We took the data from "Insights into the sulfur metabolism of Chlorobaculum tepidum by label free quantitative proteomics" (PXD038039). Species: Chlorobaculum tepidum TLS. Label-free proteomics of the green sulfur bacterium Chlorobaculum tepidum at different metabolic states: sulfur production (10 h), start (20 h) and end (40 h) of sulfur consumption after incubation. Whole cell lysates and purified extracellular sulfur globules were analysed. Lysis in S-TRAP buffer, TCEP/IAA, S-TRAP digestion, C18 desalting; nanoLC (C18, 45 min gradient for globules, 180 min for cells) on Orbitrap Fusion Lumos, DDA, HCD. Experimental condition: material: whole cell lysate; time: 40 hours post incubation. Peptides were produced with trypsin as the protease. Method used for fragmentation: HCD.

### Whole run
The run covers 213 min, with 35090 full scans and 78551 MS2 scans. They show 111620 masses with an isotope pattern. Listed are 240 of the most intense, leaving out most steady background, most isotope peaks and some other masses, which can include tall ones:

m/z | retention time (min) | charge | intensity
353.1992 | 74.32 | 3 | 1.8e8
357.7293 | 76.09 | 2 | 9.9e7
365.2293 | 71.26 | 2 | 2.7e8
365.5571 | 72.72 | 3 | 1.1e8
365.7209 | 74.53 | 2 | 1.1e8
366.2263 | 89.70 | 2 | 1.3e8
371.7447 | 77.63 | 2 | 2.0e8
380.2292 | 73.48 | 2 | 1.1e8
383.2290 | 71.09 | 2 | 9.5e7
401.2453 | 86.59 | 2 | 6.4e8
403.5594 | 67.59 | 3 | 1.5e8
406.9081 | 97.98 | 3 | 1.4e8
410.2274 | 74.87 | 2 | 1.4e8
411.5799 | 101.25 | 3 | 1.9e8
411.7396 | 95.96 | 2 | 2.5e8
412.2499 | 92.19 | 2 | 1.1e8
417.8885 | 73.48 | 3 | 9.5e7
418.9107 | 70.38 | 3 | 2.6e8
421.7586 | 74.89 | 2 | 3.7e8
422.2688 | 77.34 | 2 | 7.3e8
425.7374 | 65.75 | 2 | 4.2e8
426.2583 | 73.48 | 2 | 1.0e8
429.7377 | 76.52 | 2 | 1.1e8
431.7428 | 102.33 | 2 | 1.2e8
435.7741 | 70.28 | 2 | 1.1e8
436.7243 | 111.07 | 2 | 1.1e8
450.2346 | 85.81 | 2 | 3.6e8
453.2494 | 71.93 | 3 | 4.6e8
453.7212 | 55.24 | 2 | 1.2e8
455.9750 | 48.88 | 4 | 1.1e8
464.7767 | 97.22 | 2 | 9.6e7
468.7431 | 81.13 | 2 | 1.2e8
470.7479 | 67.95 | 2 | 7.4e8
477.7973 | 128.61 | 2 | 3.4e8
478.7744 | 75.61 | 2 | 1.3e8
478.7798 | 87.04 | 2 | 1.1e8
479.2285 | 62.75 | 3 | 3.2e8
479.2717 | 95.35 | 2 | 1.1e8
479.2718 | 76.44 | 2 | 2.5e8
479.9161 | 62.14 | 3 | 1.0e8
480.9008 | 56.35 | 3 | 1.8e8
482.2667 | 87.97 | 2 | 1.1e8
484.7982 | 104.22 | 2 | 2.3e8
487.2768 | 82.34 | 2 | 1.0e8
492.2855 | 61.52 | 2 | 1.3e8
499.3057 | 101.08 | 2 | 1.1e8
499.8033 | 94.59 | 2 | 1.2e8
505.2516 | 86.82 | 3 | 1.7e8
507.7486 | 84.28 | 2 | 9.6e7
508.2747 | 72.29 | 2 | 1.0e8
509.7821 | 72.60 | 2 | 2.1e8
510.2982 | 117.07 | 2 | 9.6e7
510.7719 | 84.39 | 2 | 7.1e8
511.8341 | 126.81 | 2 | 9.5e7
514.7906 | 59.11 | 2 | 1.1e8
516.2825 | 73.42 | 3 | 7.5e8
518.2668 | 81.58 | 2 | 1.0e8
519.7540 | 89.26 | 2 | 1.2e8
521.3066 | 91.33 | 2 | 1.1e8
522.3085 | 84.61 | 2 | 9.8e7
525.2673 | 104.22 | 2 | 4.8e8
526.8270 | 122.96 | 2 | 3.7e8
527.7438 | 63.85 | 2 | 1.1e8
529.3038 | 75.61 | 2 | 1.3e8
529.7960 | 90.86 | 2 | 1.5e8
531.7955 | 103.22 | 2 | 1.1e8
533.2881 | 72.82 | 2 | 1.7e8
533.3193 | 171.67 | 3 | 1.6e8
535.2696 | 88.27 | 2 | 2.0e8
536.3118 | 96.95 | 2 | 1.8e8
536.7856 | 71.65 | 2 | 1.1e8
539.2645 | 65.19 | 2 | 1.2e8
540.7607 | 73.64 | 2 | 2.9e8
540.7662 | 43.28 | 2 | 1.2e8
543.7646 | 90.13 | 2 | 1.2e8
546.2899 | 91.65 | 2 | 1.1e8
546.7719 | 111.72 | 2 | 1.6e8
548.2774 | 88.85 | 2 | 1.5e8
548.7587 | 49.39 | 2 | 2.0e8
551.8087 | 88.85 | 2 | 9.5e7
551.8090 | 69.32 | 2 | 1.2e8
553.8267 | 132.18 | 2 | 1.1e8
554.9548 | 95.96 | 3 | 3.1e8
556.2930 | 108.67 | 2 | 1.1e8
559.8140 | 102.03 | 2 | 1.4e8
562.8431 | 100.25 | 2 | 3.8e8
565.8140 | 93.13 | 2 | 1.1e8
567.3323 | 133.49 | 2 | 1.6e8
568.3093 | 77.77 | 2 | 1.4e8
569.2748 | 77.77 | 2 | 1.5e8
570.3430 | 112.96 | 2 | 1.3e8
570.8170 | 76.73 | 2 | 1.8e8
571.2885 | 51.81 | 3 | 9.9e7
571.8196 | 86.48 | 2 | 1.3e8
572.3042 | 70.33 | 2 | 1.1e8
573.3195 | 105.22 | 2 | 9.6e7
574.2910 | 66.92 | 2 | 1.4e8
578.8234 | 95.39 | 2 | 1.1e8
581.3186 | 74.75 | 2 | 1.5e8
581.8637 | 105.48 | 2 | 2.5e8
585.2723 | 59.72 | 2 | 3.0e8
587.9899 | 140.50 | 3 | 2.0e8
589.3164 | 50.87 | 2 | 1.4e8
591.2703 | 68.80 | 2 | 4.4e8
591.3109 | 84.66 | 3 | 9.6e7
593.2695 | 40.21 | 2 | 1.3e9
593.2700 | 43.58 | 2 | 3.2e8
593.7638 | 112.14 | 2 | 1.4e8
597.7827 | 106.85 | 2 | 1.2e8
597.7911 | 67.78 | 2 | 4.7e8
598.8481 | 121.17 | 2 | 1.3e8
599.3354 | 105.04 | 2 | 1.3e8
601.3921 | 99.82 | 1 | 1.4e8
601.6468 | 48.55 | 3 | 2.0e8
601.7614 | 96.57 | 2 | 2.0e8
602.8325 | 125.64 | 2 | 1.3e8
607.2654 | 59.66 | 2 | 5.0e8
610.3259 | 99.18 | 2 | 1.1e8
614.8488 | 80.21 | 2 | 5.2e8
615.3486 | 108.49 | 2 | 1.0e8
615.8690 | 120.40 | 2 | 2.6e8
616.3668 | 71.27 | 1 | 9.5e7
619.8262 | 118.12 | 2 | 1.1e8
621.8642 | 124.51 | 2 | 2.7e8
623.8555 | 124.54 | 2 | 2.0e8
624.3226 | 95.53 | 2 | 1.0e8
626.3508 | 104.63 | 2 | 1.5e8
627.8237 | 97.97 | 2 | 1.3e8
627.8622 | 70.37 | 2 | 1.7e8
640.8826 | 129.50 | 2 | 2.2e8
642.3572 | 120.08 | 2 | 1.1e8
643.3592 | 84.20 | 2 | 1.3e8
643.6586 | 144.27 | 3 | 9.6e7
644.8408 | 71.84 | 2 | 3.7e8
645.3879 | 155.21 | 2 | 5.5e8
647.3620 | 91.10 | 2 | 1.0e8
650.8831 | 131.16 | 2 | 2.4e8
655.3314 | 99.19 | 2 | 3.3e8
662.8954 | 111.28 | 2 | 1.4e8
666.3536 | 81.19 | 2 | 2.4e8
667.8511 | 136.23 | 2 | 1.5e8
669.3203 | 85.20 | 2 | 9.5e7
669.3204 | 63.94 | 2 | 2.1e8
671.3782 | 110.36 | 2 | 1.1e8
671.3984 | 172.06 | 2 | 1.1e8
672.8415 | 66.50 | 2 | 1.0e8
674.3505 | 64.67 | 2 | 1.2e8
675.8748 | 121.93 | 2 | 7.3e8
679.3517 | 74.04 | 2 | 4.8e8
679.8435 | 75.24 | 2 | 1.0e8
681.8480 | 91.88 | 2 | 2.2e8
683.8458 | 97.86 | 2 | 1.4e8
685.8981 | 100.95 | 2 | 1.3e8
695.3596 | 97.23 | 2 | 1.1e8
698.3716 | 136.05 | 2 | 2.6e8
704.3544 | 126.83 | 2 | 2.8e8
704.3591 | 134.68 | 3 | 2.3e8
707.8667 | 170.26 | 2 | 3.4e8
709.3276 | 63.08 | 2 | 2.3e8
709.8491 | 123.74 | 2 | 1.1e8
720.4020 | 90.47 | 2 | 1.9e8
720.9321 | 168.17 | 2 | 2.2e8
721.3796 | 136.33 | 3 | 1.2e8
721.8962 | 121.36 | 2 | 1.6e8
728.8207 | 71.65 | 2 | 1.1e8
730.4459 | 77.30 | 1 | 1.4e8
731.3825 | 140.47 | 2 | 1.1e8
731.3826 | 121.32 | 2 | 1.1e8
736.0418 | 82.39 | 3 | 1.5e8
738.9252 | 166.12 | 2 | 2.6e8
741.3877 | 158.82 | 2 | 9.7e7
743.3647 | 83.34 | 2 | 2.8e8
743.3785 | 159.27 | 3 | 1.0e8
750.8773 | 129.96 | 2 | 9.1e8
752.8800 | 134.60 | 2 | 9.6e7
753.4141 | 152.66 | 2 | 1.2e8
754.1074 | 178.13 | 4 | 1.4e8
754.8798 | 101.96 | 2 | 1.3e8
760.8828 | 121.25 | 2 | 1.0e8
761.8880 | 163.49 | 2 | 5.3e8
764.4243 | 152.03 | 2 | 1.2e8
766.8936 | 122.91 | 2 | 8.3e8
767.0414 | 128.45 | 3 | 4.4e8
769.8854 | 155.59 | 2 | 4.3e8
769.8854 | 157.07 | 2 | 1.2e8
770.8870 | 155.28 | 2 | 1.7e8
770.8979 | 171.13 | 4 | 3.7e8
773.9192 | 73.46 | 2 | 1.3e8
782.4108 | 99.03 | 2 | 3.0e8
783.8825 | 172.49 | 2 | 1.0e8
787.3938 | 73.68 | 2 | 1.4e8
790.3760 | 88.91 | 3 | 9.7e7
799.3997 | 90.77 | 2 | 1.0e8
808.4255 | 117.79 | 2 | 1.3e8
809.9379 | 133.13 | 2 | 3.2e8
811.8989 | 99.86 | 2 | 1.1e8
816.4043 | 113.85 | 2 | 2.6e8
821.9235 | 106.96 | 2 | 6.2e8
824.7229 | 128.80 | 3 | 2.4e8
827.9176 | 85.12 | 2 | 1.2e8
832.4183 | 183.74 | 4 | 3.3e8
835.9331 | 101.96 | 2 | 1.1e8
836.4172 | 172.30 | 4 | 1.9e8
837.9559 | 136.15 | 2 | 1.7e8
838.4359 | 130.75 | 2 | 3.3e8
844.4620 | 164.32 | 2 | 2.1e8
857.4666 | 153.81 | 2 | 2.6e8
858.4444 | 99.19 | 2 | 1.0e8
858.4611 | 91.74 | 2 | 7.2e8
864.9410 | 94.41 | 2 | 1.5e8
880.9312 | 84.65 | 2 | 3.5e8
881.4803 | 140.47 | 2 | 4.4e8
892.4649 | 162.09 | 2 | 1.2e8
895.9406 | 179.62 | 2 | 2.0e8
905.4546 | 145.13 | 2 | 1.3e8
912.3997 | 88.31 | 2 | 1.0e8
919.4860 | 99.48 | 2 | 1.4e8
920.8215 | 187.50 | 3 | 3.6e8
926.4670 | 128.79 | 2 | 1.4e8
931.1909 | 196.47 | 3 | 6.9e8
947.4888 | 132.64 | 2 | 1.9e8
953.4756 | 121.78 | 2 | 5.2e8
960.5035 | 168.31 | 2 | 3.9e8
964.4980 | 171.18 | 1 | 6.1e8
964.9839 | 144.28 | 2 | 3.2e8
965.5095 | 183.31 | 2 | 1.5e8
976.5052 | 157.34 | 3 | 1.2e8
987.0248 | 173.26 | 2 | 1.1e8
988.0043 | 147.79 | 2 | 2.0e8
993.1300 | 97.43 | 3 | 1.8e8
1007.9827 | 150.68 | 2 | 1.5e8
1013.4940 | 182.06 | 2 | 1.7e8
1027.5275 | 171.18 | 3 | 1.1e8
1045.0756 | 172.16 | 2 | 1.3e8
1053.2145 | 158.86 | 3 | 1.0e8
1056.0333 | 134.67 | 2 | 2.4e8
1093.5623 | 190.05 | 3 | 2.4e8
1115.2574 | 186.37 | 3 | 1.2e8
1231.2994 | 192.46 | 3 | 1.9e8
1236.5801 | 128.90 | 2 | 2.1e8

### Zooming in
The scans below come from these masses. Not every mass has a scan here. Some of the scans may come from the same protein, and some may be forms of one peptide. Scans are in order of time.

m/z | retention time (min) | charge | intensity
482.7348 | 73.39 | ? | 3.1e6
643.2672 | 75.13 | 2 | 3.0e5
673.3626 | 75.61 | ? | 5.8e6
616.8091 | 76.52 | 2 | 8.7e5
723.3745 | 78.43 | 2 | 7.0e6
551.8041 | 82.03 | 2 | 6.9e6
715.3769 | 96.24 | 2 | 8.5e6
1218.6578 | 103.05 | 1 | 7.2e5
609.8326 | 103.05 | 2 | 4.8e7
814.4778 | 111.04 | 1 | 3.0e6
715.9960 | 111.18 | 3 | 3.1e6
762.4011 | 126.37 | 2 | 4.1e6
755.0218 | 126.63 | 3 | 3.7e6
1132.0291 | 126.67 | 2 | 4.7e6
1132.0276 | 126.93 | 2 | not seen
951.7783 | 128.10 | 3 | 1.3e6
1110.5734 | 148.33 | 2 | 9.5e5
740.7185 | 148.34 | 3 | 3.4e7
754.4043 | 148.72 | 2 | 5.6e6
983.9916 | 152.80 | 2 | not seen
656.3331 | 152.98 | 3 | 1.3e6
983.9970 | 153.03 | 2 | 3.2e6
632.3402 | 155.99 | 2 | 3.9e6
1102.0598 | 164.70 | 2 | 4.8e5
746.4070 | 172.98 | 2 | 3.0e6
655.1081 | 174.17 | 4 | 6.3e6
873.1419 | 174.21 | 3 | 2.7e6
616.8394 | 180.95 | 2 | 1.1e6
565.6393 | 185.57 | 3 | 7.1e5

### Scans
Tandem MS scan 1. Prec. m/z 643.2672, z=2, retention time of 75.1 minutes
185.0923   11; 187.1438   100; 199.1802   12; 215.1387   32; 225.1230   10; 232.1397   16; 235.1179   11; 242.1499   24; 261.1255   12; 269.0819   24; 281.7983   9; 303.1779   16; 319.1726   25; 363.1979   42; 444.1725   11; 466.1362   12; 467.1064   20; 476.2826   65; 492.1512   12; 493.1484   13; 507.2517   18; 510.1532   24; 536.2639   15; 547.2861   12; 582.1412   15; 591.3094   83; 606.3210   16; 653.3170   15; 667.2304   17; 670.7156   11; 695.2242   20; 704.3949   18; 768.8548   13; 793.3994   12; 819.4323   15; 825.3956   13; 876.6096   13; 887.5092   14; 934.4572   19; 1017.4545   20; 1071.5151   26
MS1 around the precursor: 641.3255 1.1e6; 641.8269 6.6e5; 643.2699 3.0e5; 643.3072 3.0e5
Candidate: LQDGDIDISTR + an iron(III) ion in place of three protons (+52.911 Da) (site open)
Est. probability: 90%
Protein: Sulfite reductase, dissimilatory-type, alpha subunit (dsrA-1, Q8K5E9)
Peak assignments:
b2-NH3: 225.1230
b2: 242.1499
y3: 363.1979
b4: 467.1064
y4: 476.2826
b5: 582.1412
y5: 591.3094
a6: 667.2304
b6: 695.2242
y6: 704.3949

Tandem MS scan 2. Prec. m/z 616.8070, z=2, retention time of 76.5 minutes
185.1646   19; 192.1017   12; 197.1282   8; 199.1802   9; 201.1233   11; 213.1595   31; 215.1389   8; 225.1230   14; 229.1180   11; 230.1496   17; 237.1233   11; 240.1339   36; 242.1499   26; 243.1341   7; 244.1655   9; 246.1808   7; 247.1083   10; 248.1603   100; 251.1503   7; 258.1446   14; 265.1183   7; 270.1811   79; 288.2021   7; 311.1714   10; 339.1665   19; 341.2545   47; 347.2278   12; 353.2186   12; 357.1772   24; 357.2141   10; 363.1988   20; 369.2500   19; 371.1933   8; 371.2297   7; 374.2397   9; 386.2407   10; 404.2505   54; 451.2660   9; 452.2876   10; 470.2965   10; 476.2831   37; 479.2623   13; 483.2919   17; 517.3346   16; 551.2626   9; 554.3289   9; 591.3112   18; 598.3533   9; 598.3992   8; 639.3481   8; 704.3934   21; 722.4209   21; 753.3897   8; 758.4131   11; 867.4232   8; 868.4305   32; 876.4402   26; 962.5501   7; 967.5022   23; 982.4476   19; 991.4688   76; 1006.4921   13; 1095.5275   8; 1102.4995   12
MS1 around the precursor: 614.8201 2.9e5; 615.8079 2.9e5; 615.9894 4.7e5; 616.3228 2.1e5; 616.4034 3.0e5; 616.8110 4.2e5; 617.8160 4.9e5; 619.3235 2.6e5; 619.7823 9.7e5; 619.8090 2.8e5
Relative to scan 1, the neutral mass is about 52.92 Da lighter. Recurring here: scan 1's b2, y3, y4, y5 and y6.
Candidate: LQDGDIDISTR
Est. probability: 99%
Protein: Sulfite reductase, dissimilatory-type, alpha subunit (dsrA-1, Q8K5E9)
Peak assignments:
b2-NH3: 225.1230
b2: 242.1499
b3-H2O: 339.1665
b3: 357.1772
y3: 363.1988
y4: 476.2831
y10-H2O++: 551.2626
y5: 591.3112
y6: 704.3934
y8: 876.4402
y9: 991.4688
y10-NH3: 1102.4995

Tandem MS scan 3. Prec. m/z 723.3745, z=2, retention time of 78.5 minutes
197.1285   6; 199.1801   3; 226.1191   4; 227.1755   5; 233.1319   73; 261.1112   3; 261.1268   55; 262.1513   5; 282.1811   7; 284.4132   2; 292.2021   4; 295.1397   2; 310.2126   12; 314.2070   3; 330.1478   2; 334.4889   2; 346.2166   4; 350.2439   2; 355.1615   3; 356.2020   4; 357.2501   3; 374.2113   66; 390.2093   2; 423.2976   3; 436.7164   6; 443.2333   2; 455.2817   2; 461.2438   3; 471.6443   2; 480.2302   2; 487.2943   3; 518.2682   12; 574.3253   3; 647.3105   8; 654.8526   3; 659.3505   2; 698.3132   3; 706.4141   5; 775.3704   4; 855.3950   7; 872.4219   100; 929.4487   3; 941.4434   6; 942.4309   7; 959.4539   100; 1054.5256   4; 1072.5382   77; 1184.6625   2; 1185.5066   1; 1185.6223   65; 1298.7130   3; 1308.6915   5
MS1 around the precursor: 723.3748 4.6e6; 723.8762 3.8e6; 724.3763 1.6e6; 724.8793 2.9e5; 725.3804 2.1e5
Candidate: M[Oxidation]ILLSPQEQQSR
Est. probability: 99%
Protein: 3-deoxy-D-manno-octulosonate 8-phosphate phosphatase KdsC (CT0824, Q8KE66)
Peak assignments:
b2-CH4SO: 197.1285
int(IL-CO): 199.1801
int(PQ): 226.1191
int(IL): 227.1755
a2: 233.1319
b2: 261.1268
y2: 262.1513
b3-CH4SO: 310.2126
int(LLS): 314.2070
a3: 346.2166
int(PQE): 355.1615
b3-H2O: 356.2020
b3: 374.2113
y3: 390.2093
b4-CH4SO: 423.2976
y7++: 436.7164
y8++: 480.2302
b4: 487.2943
y4: 518.2682
b5: 574.3253
y5: 647.3105
int(PQEQQS): 698.3132
y6: 775.3704
y7-NH3: 855.3950
y7: 872.4219
y8-H2O: 941.4434
y8-NH3: 942.4309
y8: 959.4539
y9-H2O: 1054.5256
y9: 1072.5382
y10: 1185.6223
y11: 1298.7130

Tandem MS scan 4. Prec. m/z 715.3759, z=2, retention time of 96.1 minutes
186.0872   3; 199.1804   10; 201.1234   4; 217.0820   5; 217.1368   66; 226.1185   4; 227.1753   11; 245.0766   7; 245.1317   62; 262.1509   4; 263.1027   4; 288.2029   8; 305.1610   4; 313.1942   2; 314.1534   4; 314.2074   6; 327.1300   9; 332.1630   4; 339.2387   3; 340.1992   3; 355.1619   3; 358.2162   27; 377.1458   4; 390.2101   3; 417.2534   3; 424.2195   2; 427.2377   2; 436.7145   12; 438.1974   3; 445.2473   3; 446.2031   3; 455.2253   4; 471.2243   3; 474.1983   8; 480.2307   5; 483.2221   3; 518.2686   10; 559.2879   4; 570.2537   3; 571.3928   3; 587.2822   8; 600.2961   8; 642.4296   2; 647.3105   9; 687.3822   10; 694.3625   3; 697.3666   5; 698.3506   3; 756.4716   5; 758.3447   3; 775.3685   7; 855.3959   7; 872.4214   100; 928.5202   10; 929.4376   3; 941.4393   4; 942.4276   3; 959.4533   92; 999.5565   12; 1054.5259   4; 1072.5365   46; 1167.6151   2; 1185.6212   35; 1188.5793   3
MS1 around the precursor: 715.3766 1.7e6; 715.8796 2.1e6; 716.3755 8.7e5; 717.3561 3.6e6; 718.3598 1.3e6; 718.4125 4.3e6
Relative to scan 3, this peptide measures about 16.00 Da lighter. Recurring here: scan 3's y5, y6, y7, y7++, y8, y8++, y9 and y10. Moved by the same mass: scan 3's b2 to 245.1317, b3 to 358.2162.
Candidate: MILLSPQEQQSR
Est. probability: 99%
Protein: 3-deoxy-D-manno-octulosonate 8-phosphate phosphatase KdsC (CT0824, Q8KE66)
Peak assignments:
int(IL-CO): 199.1804
int(LS): 201.1234
a2: 217.1368
int(PQ): 226.1185
int(IL): 227.1753
b2: 245.1317
y2: 262.1509
int(LLS): 314.2074
int(PQE): 355.1619
b3: 358.2162
y3: 390.2101
y7++: 436.7145
y8-H2O++: 471.2243
y8++: 480.2307
int(PQEQ): 483.2221
y4: 518.2686
y5: 647.3105
y6-NH3: 758.3447
y6: 775.3685
y7-NH3: 855.3959
y7: 872.4214
y8-H2O: 941.4393
y8-NH3: 942.4276
y8: 959.4533
y9-H2O: 1054.5259
y9: 1072.5365
y10-H2O: 1167.6151
y10: 1185.6212

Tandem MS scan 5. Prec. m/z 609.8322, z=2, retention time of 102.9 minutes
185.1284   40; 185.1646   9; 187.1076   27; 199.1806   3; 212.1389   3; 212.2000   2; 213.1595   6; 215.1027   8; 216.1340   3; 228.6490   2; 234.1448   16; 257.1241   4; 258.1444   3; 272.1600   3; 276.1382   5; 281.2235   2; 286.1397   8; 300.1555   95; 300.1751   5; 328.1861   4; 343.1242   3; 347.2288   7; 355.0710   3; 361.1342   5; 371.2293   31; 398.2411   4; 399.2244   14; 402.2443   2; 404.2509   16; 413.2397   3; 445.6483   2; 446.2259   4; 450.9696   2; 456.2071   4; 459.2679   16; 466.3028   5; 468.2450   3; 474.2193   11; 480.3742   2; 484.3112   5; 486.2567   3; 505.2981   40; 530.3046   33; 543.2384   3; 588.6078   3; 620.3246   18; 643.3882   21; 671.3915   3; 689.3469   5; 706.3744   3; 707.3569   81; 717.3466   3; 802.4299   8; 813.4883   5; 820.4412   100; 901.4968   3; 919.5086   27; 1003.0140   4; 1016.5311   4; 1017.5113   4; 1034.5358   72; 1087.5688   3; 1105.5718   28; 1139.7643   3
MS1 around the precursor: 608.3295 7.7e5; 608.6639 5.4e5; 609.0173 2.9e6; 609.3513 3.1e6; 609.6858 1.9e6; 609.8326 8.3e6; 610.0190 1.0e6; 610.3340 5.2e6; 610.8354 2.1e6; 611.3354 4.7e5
Candidate: LADVLSDTGLSK
Est. probability: 99%
Protein: 3-deoxy-D-manno-octulosonate 8-phosphate phosphatase KdsC (CT0824, Q8KE66)
Peak assignments:
b2: 185.1284
int(DV-CO): 187.1076
int(DV): 215.1027
y2-H2O: 216.1340
y2: 234.1448
int(GLS): 258.1444
a3: 272.1600
int(ADV): 286.1397
b3: 300.1555
int(DVL): 328.1861
y3: 347.2288
int(SDTG): 361.1342
a4: 371.2293
b4: 399.2244
y4: 404.2509
y5: 505.2981
y6: 620.3246
y7-H2O: 689.3469
y7: 707.3569
y8-H2O: 802.4299
y8: 820.4412
y9-H2O: 901.4968
y9: 919.5086
y10-H2O: 1016.5311
y10-NH3: 1017.5113
y10: 1034.5358
y11-H2O: 1087.5688
y11: 1105.5718
Probable second peptide in the scan: VLM[Oxidation]KPATPGTGLIAGGAVR, charge 3, m/z 609.02; its peaks: b2 213.1595, y4 402.2443, y5 459.2679, y6 530.3046, y7 643.3882, y9 813.4883

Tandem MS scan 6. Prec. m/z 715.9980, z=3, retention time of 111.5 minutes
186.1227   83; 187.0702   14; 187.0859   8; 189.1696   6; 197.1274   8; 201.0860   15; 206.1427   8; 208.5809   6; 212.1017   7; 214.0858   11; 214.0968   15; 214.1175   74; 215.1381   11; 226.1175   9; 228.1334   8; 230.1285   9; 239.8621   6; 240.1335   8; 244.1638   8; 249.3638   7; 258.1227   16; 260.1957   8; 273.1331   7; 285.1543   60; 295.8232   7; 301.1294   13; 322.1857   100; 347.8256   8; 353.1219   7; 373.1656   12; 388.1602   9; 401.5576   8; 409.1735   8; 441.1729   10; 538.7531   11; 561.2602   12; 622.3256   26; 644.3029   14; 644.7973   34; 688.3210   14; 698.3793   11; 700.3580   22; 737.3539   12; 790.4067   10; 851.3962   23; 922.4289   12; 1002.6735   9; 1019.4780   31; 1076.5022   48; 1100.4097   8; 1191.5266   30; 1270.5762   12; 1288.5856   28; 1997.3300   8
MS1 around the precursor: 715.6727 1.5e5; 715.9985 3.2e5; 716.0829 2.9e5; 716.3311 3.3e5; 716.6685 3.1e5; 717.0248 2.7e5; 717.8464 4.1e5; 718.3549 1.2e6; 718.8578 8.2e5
Candidate: none found

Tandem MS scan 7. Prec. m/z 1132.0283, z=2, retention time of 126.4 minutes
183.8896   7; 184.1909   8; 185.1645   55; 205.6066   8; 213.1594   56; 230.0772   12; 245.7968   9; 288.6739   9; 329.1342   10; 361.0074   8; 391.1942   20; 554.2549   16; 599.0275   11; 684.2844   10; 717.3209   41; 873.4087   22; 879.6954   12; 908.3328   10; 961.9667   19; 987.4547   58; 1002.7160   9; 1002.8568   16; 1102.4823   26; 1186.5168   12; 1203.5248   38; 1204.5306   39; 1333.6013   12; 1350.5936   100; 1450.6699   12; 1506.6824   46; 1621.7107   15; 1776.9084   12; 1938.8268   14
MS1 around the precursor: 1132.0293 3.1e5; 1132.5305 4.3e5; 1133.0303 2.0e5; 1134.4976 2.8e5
Candidate: LVLSDNDGVFTDNGVYYSER
Est. probability: 99%
Protein: 3-deoxy-D-manno-octulosonate 8-phosphate phosphatase KdsC (CT0824, Q8KE66)
Peak assignments:
a2: 185.1645
b2: 213.1594
int(DN): 230.0772
y3: 391.1942
y4: 554.2549
y5: 717.3209
y7: 873.4087
y8: 987.4547
y9: 1102.4823
y10: 1203.5248
y10 iso1: 1204.5306
y11: 1350.5936
y13: 1506.6824
y14: 1621.7107

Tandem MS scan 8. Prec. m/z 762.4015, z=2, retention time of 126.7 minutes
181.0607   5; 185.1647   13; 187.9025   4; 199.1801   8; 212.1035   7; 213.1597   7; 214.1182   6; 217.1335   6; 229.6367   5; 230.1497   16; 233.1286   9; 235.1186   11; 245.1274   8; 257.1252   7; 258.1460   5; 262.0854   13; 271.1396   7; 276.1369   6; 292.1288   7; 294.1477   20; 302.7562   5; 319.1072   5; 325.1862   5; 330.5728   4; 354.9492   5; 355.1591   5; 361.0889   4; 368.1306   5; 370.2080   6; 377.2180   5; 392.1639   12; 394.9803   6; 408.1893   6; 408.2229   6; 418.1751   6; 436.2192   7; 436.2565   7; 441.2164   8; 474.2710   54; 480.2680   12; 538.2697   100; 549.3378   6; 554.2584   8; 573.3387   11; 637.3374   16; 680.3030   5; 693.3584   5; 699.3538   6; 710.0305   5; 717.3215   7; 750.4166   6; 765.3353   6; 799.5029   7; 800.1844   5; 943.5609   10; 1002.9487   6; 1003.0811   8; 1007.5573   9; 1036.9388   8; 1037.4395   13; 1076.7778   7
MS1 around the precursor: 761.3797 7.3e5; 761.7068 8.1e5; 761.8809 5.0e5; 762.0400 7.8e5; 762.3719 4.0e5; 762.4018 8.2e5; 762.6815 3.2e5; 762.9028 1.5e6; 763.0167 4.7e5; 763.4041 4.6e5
Candidate: VGVNM[Oxidation]GSLIVPFM[Oxidation]K
Est. probability: 99%
Protein: Sulfite reductase, dissimilatory-type, alpha subunit (dsrA-1, Q8K5E9)
Peak assignments:
y2-CH4SO: 230.1497
int(GSL): 258.1460
int(GVN): 271.1396
y2-H2O: 276.1369
y2: 294.1477
int(NM[Oxidation]G): 319.1072
b4: 370.2080
y3-CH4SO: 377.2180
int(PFM[Oxidation]): 392.1639
int(GVNM[Oxidation]): 418.1751
y3: 441.2164
y4-CH4SO: 474.2710
y4: 538.2697
y5-CH4SO: 573.3387
y5: 637.3374
y6: 750.4166
y7-CH4SO: 799.5029
y9-CH4SO: 943.5609
y9: 1007.5573

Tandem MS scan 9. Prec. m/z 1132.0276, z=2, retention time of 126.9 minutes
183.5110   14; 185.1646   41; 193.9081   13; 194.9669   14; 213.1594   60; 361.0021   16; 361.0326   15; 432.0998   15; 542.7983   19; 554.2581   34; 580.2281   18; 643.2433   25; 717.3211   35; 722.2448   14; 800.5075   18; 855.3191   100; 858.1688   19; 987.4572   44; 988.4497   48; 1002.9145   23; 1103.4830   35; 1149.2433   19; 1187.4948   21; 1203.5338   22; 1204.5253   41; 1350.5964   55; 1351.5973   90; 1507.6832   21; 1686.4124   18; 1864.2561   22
The same precursor as scan 7. Recurring here: scan 7's b2, y4, y5, y8, y10 and y11.
Candidate: LVLSDNDGVFTDNGVYYSER
Est. probability: 90%
Protein: 3-deoxy-D-manno-octulosonate 8-phosphate phosphatase KdsC (CT0824, Q8KE66)
Peak assignments:
a2: 185.1646
b2: 213.1594
y4: 554.2581
y5: 717.3211
y8: 987.4572
y10: 1203.5338
y11: 1350.5964
y11 iso1: 1351.5973

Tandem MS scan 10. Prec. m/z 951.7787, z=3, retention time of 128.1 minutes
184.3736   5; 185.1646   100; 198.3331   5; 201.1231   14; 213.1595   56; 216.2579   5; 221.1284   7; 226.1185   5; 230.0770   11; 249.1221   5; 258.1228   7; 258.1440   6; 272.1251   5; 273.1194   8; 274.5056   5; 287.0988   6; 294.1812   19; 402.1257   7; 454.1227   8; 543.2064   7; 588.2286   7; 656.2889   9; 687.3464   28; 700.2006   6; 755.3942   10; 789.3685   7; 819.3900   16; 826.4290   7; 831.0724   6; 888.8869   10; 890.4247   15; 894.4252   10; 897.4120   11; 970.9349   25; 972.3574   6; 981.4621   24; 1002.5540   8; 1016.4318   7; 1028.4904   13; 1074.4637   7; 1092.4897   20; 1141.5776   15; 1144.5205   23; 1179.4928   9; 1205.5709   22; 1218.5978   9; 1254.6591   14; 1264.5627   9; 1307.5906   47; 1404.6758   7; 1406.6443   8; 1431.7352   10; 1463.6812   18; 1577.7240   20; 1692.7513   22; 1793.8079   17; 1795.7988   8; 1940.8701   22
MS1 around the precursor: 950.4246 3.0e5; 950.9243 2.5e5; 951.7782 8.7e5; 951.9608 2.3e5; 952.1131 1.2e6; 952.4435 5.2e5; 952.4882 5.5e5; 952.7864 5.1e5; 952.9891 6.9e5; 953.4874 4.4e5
Compared with scan 7, this peptide measures about 590.27 Da heavier. Recurring here: that scan's b2. Moved by the same mass: scan 7's y3 to 981.4621 (y8 here), y4 to 1144.5205 (y9 here), y5 to 1307.5906 (y10 here), y7 to 1463.6812 (y12 here), y8 to 1577.7240 (y13 here).
Candidate: LVLSDNDGVFTDNGVYYSERGEEFK
Est. probability: 99%
Protein: 3-deoxy-D-manno-octulosonate 8-phosphate phosphatase KdsC (CT0824, Q8KE66)
Peak assignments:
a2: 185.1646
b2: 213.1595
int(FT-CO): 221.1284
int(DN): 230.0770
int(FT): 249.1221
int(DGV): 272.1251
int(NDG): 287.0988
y2: 294.1812
int(DNDG): 402.1257
int(YYSE): 543.2064
y13++: 789.3685
y15-NH3++: 888.8869
y7: 894.4252
y15++: 897.4120
y16++: 970.9349
y8: 981.4621
y9: 1144.5205
y22++: 1264.5627
y10: 1307.5906
y11: 1406.6443
y12: 1463.6812
y13: 1577.7240
y14: 1692.7513
y15: 1793.8079
y16: 1940.8701
Probable second peptide in the scan: SLGNTILLSDAPEEVM[Oxidation]AK, charge 2, m/z 952.49; its peaks: b2 201.1231, b3 258.1440, y7 819.3900, y8 890.4247, y10 1092.4897, y11 1205.5709, y13 1431.7352

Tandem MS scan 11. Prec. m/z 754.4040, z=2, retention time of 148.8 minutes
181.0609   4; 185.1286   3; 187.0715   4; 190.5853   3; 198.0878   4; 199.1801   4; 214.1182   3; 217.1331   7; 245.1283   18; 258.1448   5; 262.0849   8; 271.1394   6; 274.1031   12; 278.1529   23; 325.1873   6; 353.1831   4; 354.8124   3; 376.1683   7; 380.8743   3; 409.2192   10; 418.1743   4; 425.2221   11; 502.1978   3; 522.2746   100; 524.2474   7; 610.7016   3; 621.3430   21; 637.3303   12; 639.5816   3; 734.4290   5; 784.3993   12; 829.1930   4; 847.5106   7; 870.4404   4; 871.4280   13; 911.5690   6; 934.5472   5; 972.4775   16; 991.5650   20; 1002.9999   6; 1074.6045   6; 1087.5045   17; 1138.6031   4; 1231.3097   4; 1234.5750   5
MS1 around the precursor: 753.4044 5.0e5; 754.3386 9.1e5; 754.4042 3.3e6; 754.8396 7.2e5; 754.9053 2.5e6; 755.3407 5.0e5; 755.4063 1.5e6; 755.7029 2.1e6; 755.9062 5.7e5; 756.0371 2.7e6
Against scan 8, the neutral mass is about 16.00 Da lighter. Moved by the same mass: scan 8's y2 to 278.1529, y3 to 425.2221, y4 to 522.2746, y5 to 621.3430, y6 to 734.4290.
Candidate: VGVNM[Oxidation]GSLIVPFMK
Est. probability: 99%
Protein: Sulfite reductase, dissimilatory-type, alpha subunit (dsrA-1, Q8K5E9)
Peak assignments:
int(VN): 214.1182
int(PF-CO): 217.1331
int(PF): 245.1283
int(GSL): 258.1448
int(NM[Oxidation]): 262.0849
int(GVN): 271.1394
y2: 278.1529
b4-NH3: 353.1831
int(PFM): 376.1683
int(GVNM[Oxidation]): 418.1743
y3: 425.2221
y4: 522.2746
y5: 621.3430
y6: 734.4290
y7: 847.5106
b9-NH3: 870.4404
y8: 934.5472
y9: 991.5650
y10-CH4SO: 1074.6045
y10: 1138.6031
Probable second peptide in the scan: SGEFDTSFLDSFR, charge 2, m/z 754.34; its peaks: b3 274.1031, y3 409.2192, y4 524.2474, y5 637.3303, y6 784.3993, y7 871.4280, y8 972.4775, y9 1087.5045, y10 1234.5750

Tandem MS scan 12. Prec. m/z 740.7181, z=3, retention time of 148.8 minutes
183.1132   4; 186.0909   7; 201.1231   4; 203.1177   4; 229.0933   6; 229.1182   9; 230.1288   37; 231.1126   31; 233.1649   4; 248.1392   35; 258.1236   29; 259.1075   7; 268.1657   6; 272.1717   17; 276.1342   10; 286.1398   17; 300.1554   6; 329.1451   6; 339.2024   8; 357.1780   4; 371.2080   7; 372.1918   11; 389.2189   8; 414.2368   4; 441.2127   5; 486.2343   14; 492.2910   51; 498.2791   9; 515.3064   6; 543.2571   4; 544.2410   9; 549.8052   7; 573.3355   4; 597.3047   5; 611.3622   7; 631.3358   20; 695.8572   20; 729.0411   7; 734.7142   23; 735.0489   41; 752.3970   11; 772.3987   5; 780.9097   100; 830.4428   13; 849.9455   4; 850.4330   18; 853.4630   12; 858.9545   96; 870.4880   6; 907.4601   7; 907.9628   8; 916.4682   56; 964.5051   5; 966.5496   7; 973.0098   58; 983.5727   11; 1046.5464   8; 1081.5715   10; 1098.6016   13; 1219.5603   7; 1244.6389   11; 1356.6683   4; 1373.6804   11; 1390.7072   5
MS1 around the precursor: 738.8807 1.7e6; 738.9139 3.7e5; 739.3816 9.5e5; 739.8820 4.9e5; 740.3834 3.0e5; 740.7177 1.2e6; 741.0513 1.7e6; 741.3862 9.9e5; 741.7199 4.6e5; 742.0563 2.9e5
Candidate: QFLDGVGIEYDINQISRPR
Est. probability: 99%
Protein: Sulfite reductase, dissimilatory-type, alpha subunit (dsrA-1, Q8K5E9)
Peak assignments:
int(IS-H2O): 183.1132
int(IS): 201.1231
int(LD): 229.1182
a2: 248.1392
b2-H2O: 258.1236
b2-NH3: 259.1075
y2: 272.1717
b2: 276.1342
int(LDG): 286.1398
int(GIE): 300.1554
int(DGVG): 329.1451
b3-H2O: 371.2080
b3-NH3: 372.1918
b3: 389.2189
b4-H2O: 486.2343
y8++: 492.2910
y4-NH3: 498.2791
y4: 515.3064
b5-H2O: 543.2571
b5-NH3: 544.2410
y9++: 549.8052
y5-NH3: 611.3622
y10++: 631.3358
y11++: 695.8572
prec-H2O+++: 734.7142
prec-NH3+++: 735.0489
y12++: 752.3970
y13-NH3++: 772.3987
y13++: 780.9097
b8: 830.4428
y15-H2O++: 849.9455
y7-NH3: 853.4630
y15++: 858.9545
y7: 870.4880
y16-H2O++: 907.4601
y16-NH3++: 907.9628
y16++: 916.4682
y17-NH3++: 964.5051
y8-NH3: 966.5496
y17++: 973.0098
y8: 983.5727
y18++: 1046.5464
y9-NH3: 1081.5715
y9: 1098.6016
b11-H2O: 1219.5603
y10-NH3: 1244.6389
y11-NH3: 1373.6804
y11: 1390.7072

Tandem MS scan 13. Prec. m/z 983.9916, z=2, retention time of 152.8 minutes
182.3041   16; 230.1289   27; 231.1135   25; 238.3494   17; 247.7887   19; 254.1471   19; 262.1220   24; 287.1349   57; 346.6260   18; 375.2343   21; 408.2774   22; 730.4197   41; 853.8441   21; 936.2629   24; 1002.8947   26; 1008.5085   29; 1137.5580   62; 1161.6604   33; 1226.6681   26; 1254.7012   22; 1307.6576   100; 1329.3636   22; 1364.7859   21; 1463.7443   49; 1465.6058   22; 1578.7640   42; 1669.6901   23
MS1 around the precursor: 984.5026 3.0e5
Candidate: QFLDGVGIEYDINQISR
Est. probability: 90%
Protein: Sulfite reductase, dissimilatory-type, alpha subunit (dsrA-1, Q8K5E9)
Peak assignments:
y3: 375.2343
y6: 730.4197
y8: 1008.5085
y9: 1137.5580
y11: 1307.6576
y13: 1463.7443
y14: 1578.7640

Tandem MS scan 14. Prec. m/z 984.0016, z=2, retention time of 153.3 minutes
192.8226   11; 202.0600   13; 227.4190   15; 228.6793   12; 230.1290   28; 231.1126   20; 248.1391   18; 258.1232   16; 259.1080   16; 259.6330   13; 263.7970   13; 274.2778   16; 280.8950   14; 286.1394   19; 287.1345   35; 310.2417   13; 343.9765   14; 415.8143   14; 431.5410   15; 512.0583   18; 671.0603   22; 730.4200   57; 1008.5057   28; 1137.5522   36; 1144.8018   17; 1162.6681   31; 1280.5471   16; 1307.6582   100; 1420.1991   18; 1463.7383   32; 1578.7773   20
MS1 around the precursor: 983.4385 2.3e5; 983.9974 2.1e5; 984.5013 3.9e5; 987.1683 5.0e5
The same precursor as scan 13. Shared peaks include scan 13's y6, y8, y9, y11, y13 and y14.
Candidate: QFLDGVGIEYDINQISR
Est. probability: 90%
Protein: Sulfite reductase, dissimilatory-type, alpha subunit (dsrA-1, Q8K5E9)
Peak assignments:
a2: 248.1391
b2-H2O: 258.1232
b2-NH3: 259.1080
int(LDG): 286.1394
y6: 730.4200
y8: 1008.5057
y9: 1137.5522
y11: 1307.6582
y13: 1463.7383
y14: 1578.7773

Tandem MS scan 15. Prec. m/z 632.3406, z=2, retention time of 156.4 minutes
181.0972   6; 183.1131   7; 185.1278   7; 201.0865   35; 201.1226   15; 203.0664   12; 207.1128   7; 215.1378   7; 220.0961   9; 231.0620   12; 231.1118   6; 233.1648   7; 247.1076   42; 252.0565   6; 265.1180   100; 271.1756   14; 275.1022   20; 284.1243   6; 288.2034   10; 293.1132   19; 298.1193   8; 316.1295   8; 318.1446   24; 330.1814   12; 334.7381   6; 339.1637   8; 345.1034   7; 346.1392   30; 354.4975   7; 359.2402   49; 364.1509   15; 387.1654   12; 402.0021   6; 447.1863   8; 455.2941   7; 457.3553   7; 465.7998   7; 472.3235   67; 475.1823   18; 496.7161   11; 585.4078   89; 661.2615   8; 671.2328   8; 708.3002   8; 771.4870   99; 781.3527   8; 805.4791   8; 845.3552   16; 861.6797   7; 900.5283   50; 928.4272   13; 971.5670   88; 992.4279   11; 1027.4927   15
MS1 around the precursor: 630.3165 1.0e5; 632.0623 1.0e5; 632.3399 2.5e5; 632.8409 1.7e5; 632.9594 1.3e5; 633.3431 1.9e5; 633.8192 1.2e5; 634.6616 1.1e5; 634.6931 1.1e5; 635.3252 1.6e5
Candidate: EYAEWLIALR
Est. probability: 99%
Protein: 3-deoxy-D-manno-octulosonate 8-phosphate phosphatase KdsC (CT0824, Q8KE66)
Peak assignments:
int(IA): 185.1278
int(AE): 201.0865
a2: 265.1180
y2-NH3: 271.1756
b2-H2O: 275.1022
y2: 288.2034
b2: 293.1132
int(EW-H2O): 298.1193
int(EW): 316.1295
b3-H2O: 346.1392
y3: 359.2402
b3: 364.1509
int(AEW): 387.1654
y4-NH3: 455.2941
y4: 472.3235
b4-H2O: 475.1823
y5: 585.4078
b5-H2O: 661.2615
y6: 771.4870
y7: 900.5283
y8: 971.5670

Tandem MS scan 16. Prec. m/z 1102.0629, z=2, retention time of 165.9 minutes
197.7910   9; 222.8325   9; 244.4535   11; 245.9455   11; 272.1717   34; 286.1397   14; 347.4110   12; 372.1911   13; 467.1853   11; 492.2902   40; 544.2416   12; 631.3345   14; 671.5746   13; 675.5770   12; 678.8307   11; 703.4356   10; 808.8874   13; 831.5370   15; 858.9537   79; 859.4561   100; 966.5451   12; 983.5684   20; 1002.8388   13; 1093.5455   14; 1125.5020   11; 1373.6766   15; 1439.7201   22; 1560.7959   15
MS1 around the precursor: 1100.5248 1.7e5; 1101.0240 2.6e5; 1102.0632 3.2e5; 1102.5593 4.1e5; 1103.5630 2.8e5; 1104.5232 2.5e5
Relative to scan 12, the neutral mass is about 17.02 Da lighter. Shared peaks include scan 12's y2, y8, y10++ and y15++. Moved by the same mass: that scan's b3 to 372.1911.
Candidate: [Gln->pyro-Glu]-QFLDGVGIEYDINQISRPR
Est. probability: 90%
Protein: Sulfite reductase, dissimilatory-type, alpha subunit (dsrA-1, Q8K5E9)
Peak assignments:
y2: 272.1717
int(LDG): 286.1397
b3: 372.1911
b5: 544.2416
y10++: 631.3345
y15++: 858.9537
y15++ iso1: 859.4561
y8-NH3: 966.5451
y8: 983.5684
prec-NH3++: 1093.5455
y11-NH3: 1373.6766
y13: 1560.7959

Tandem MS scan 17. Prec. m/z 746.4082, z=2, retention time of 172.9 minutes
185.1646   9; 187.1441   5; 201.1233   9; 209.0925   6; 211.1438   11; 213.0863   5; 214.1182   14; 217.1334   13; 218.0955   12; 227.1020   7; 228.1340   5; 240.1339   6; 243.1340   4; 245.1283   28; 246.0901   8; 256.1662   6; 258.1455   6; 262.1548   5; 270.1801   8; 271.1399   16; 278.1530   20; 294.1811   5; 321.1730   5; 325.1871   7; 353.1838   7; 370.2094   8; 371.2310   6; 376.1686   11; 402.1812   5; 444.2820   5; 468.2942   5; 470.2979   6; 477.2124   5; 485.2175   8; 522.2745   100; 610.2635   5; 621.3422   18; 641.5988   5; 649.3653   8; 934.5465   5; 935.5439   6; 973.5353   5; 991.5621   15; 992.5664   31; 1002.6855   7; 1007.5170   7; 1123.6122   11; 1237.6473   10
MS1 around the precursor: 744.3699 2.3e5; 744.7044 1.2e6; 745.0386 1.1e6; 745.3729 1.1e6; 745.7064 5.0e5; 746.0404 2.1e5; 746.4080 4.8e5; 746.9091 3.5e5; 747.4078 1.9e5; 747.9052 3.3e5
Compared with scan 11, this peptide measures about 15.99 Da lighter. The peaks in common include that scan's y2, y4, y5, y8 and y9.
Candidate: VGVNMGSLIVPFMK
Est. probability: 99%
Protein: Sulfite reductase, dissimilatory-type, alpha subunit (dsrA-1, Q8K5E9)
Peak assignments:
int(GSL-H2O): 240.1339
b3: 256.1662
int(GSL): 258.1455
int(GVN): 271.1399
y2: 278.1530
b4-NH3: 353.1838
b4: 370.2094
int(GSLI): 371.2310
int(PFM): 376.1686
int(GVNM): 402.1812
y4: 522.2745
y5: 621.3422
y8: 934.5465
y8 iso1: 935.5439
y9: 991.5621

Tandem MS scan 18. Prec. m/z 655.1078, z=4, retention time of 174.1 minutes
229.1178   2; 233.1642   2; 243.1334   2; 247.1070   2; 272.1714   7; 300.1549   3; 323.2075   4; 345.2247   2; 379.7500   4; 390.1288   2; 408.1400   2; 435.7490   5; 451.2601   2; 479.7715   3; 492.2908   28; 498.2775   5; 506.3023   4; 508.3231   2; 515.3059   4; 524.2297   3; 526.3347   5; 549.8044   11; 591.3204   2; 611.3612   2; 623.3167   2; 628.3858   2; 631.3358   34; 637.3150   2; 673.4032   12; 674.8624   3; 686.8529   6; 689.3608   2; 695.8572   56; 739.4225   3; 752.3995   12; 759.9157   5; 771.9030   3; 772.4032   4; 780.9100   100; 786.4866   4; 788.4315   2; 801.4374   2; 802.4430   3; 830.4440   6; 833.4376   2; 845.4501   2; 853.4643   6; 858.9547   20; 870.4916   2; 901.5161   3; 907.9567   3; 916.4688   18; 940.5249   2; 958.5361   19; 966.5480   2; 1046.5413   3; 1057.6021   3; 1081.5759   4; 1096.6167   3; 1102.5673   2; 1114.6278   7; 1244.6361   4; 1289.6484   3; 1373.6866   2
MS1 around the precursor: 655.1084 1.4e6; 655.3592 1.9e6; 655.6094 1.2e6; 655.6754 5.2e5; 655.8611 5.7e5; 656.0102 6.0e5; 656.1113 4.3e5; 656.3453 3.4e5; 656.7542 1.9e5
Against scan 12, the neutral mass is about 397.27 Da heavier. Shared peaks include that scan's y9++, y10++, y11++, y12++, y13++, y15++, y16++ and y18++. Moved by the same mass: scan 12's b2 to 673.4032 (b6 here), b3 to 786.4866 (b7 here).
Candidate: VGLKQFLDGVGIEYDINQISRPR
Est. probability: 99%
Protein: Sulfite reductase, dissimilatory-type, alpha subunit (dsrA-1, Q8K5E9)
Peak assignments:
int(LD): 229.1178
int(IE): 243.1334
y2: 272.1714
int(GIE): 300.1549
int(EYD-H2O): 390.1288
int(EYD): 408.1400
y7++: 435.7490
b8++: 451.2601
b9++: 479.7715
y8++: 492.2908
y4-NH3: 498.2775
b5-H2O: 508.3231
y4: 515.3059
b5: 526.3347
y9++: 549.8044
y5-NH3: 611.3612
y5: 628.3858
y10++: 631.3358
b6: 673.4032
y11-H2O++: 686.8529
y11++: 695.8572
y6-NH3: 739.4225
y12++: 752.3995
y13-H2O++: 771.9030
y13-NH3++: 772.4032
y13++: 780.9100
b7: 786.4866
y14++: 830.4440
y7-NH3: 853.4643
y15++: 858.9547
y7: 870.4916
b8: 901.5161
y16-NH3++: 907.9567
y16++: 916.4688
b9-H2O: 940.5249
b9: 958.5361
y8-NH3: 966.5480
y18++: 1046.5413
b10: 1057.6021
y9-NH3: 1081.5759
b11-H2O: 1096.6167
b11: 1114.6278
y10-NH3: 1244.6361
y11-NH3: 1373.6866

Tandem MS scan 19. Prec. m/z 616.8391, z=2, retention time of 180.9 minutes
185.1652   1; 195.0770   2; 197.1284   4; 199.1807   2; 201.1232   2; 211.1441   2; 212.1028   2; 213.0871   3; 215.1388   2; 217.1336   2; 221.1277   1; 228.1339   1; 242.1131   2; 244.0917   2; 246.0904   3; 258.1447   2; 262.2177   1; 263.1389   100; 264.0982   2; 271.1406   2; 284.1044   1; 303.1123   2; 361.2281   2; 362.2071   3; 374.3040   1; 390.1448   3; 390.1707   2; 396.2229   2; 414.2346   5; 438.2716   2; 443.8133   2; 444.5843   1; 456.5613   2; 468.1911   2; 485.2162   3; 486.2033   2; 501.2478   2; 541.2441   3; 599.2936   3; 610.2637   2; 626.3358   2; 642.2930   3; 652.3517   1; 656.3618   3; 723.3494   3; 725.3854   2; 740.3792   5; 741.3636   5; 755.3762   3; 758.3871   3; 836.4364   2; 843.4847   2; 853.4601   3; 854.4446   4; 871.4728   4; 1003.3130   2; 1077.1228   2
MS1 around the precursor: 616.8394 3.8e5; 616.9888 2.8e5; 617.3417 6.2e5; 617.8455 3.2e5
Candidate: VGVNMGSLIVPF
Est. probability: 75%
Protein: Sulfite reductase, dissimilatory-type, alpha subunit (dsrA-1, Q8K5E9), if the peptide is right
Peak assignments:
int(VP): 197.1284
int(SL): 201.1232
int(NM): 246.0904
int(GSL): 258.1447
y2: 263.1389
int(GVN): 271.1406
int(NMG): 303.1123
y3: 362.2071
int(NMGS): 390.1448
b5: 501.2478
b6-NH3: 541.2441
b8-H2O: 740.3792
b8-NH3: 741.3636
b8: 758.3871
b9-H2O: 853.4601
b9-NH3: 854.4446
b9: 871.4728

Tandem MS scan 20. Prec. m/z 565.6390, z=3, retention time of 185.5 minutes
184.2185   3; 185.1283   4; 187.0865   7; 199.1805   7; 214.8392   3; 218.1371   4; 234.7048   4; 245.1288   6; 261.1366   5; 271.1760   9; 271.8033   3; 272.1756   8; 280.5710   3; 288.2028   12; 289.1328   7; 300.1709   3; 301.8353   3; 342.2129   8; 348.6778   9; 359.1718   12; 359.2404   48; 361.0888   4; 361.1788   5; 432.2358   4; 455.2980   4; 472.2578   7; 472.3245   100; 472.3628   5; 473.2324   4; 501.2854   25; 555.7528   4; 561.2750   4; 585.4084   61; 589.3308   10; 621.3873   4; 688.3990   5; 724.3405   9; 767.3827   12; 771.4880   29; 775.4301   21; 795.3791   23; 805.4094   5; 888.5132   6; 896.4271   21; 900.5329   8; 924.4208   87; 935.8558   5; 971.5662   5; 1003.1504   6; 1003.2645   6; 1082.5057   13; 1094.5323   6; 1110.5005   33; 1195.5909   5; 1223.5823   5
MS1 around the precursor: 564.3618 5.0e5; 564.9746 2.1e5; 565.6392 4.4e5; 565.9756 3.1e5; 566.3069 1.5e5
Compared with scan 15, this peptide measures about 431.23 Da heavier. Recurring here: that scan's y2, y3, y4, y5, y6, y7 and y8. Shifted by that mass: that scan's b2 to 724.3405 (b6 here), b3 to 795.3791 (b7 here).
Candidate: GAFREYAEWLIALR
Est. probability: 99%
Protein: 3-deoxy-D-manno-octulosonate 8-phosphate phosphatase KdsC (CT0824, Q8KE66)
Peak assignments:
int(IA): 185.1283
y2-NH3: 271.1760
int(WL-CO): 272.1756
y2: 288.2028
int(WL): 300.1709
y3-NH3: 342.2129
y3: 359.2404
b4: 432.2358
y4-NH3: 455.2980
y4: 472.3245
b9++: 555.7528
b5: 561.2750
y5: 585.4084
b6: 724.3405
a7: 767.3827
y6: 771.4880
b7: 795.3791
a8: 896.4271
y7: 900.5329
b8: 924.4208
y8: 971.5662
a9: 1082.5057
b9: 1110.5005
a10: 1195.5909
b10: 1223.5823
Probable second peptide in the scan: WFPFNILSVVQQSK, charge 3, m/z 564.97; its peaks: y5 589.3308, y6 688.3990, y7 775.4301, y8 888.5132

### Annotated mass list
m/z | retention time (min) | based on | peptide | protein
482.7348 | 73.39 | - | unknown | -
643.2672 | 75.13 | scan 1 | LQDGDIDISTR and an iron(III) ion in place of three protons (+52.911 Da), position not fixed by the fragments | dsrA-1
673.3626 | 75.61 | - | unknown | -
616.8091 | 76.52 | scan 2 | LQDGDIDISTR | dsrA-1
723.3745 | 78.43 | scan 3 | M[Oxidation]ILLSPQEQQSR | 3-deoxy-D-manno-octulosonate 8-phosphate phosphatase KdsC (Q8KE66)
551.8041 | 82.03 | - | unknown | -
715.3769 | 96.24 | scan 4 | MILLSPQEQQSR | 3-deoxy-D-manno-octulosonate 8-phosphate phosphatase KdsC (Q8KE66)
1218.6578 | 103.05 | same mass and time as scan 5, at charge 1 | LADVLSDTGLSK | 3-deoxy-D-manno-octulosonate 8-phosphate phosphatase KdsC (Q8KE66)
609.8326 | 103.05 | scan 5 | LADVLSDTGLSK | 3-deoxy-D-manno-octulosonate 8-phosphate phosphatase KdsC (Q8KE66)
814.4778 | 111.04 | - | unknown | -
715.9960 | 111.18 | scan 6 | unknown | -
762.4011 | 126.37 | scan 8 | VGVNM[Oxidation]GSLIVPFM[Oxidation]K | dsrA-1
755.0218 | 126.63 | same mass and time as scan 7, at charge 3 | LVLSDNDGVFTDNGVYYSER | 3-deoxy-D-manno-octulosonate 8-phosphate phosphatase KdsC (Q8KE66)
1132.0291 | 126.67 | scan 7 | LVLSDNDGVFTDNGVYYSER | 3-deoxy-D-manno-octulosonate 8-phosphate phosphatase KdsC (Q8KE66)
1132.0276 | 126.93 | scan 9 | LVLSDNDGVFTDNGVYYSER | 3-deoxy-D-manno-octulosonate 8-phosphate phosphatase KdsC (Q8KE66)
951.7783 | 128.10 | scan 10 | LVLSDNDGVFTDNGVYYSERGEEFK | 3-deoxy-D-manno-octulosonate 8-phosphate phosphatase KdsC (Q8KE66)
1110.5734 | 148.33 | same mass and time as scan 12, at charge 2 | QFLDGVGIEYDINQISRPR | dsrA-1
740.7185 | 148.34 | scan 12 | QFLDGVGIEYDINQISRPR | dsrA-1
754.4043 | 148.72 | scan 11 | VGVNM[Oxidation]GSLIVPFMK | dsrA-1
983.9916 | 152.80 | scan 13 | QFLDGVGIEYDINQISR | dsrA-1
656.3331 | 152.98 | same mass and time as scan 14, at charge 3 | QFLDGVGIEYDINQISR | dsrA-1
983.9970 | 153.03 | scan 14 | QFLDGVGIEYDINQISR | dsrA-1
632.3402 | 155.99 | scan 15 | EYAEWLIALR | 3-deoxy-D-manno-octulosonate 8-phosphate phosphatase KdsC (Q8KE66)
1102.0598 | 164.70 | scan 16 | [Gln->pyro-Glu]-QFLDGVGIEYDINQISRPR | dsrA-1
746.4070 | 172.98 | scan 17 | VGVNMGSLIVPFMK | dsrA-1
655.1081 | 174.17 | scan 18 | VGLKQFLDGVGIEYDINQISRPR | dsrA-1
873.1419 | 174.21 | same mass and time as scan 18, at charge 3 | VGLKQFLDGVGIEYDINQISRPR | dsrA-1
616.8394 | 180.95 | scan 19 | VGVNMGSLIVPF (uncertain) | dsrA-1, if the peptide is right
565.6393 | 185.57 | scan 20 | GAFREYAEWLIALR | 3-deoxy-D-manno-octulosonate 8-phosphate phosphatase KdsC (Q8KE66)

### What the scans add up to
- Scans 1, 2, 8, 11, 12, 13, 14, 16, 17 and 18: 5 peptides of Sulfite reductase, dissimilatory-type, alpha subunit (dsrA-1, Q8K5E9). These scans cover residues 288-298, 334-347 and 385-407 of its 416 residues. Scan 19 may belong here too.
- Scans 3, 4, 5, 7, 9, 10, 15 and 20: 6 peptides of 3-deoxy-D-manno-octulosonate 8-phosphate phosphatase KdsC (CT0824, Q8KE66). These scans cover residues 1-12, 18-42, 96-107 and 157-170 of its 172 residues.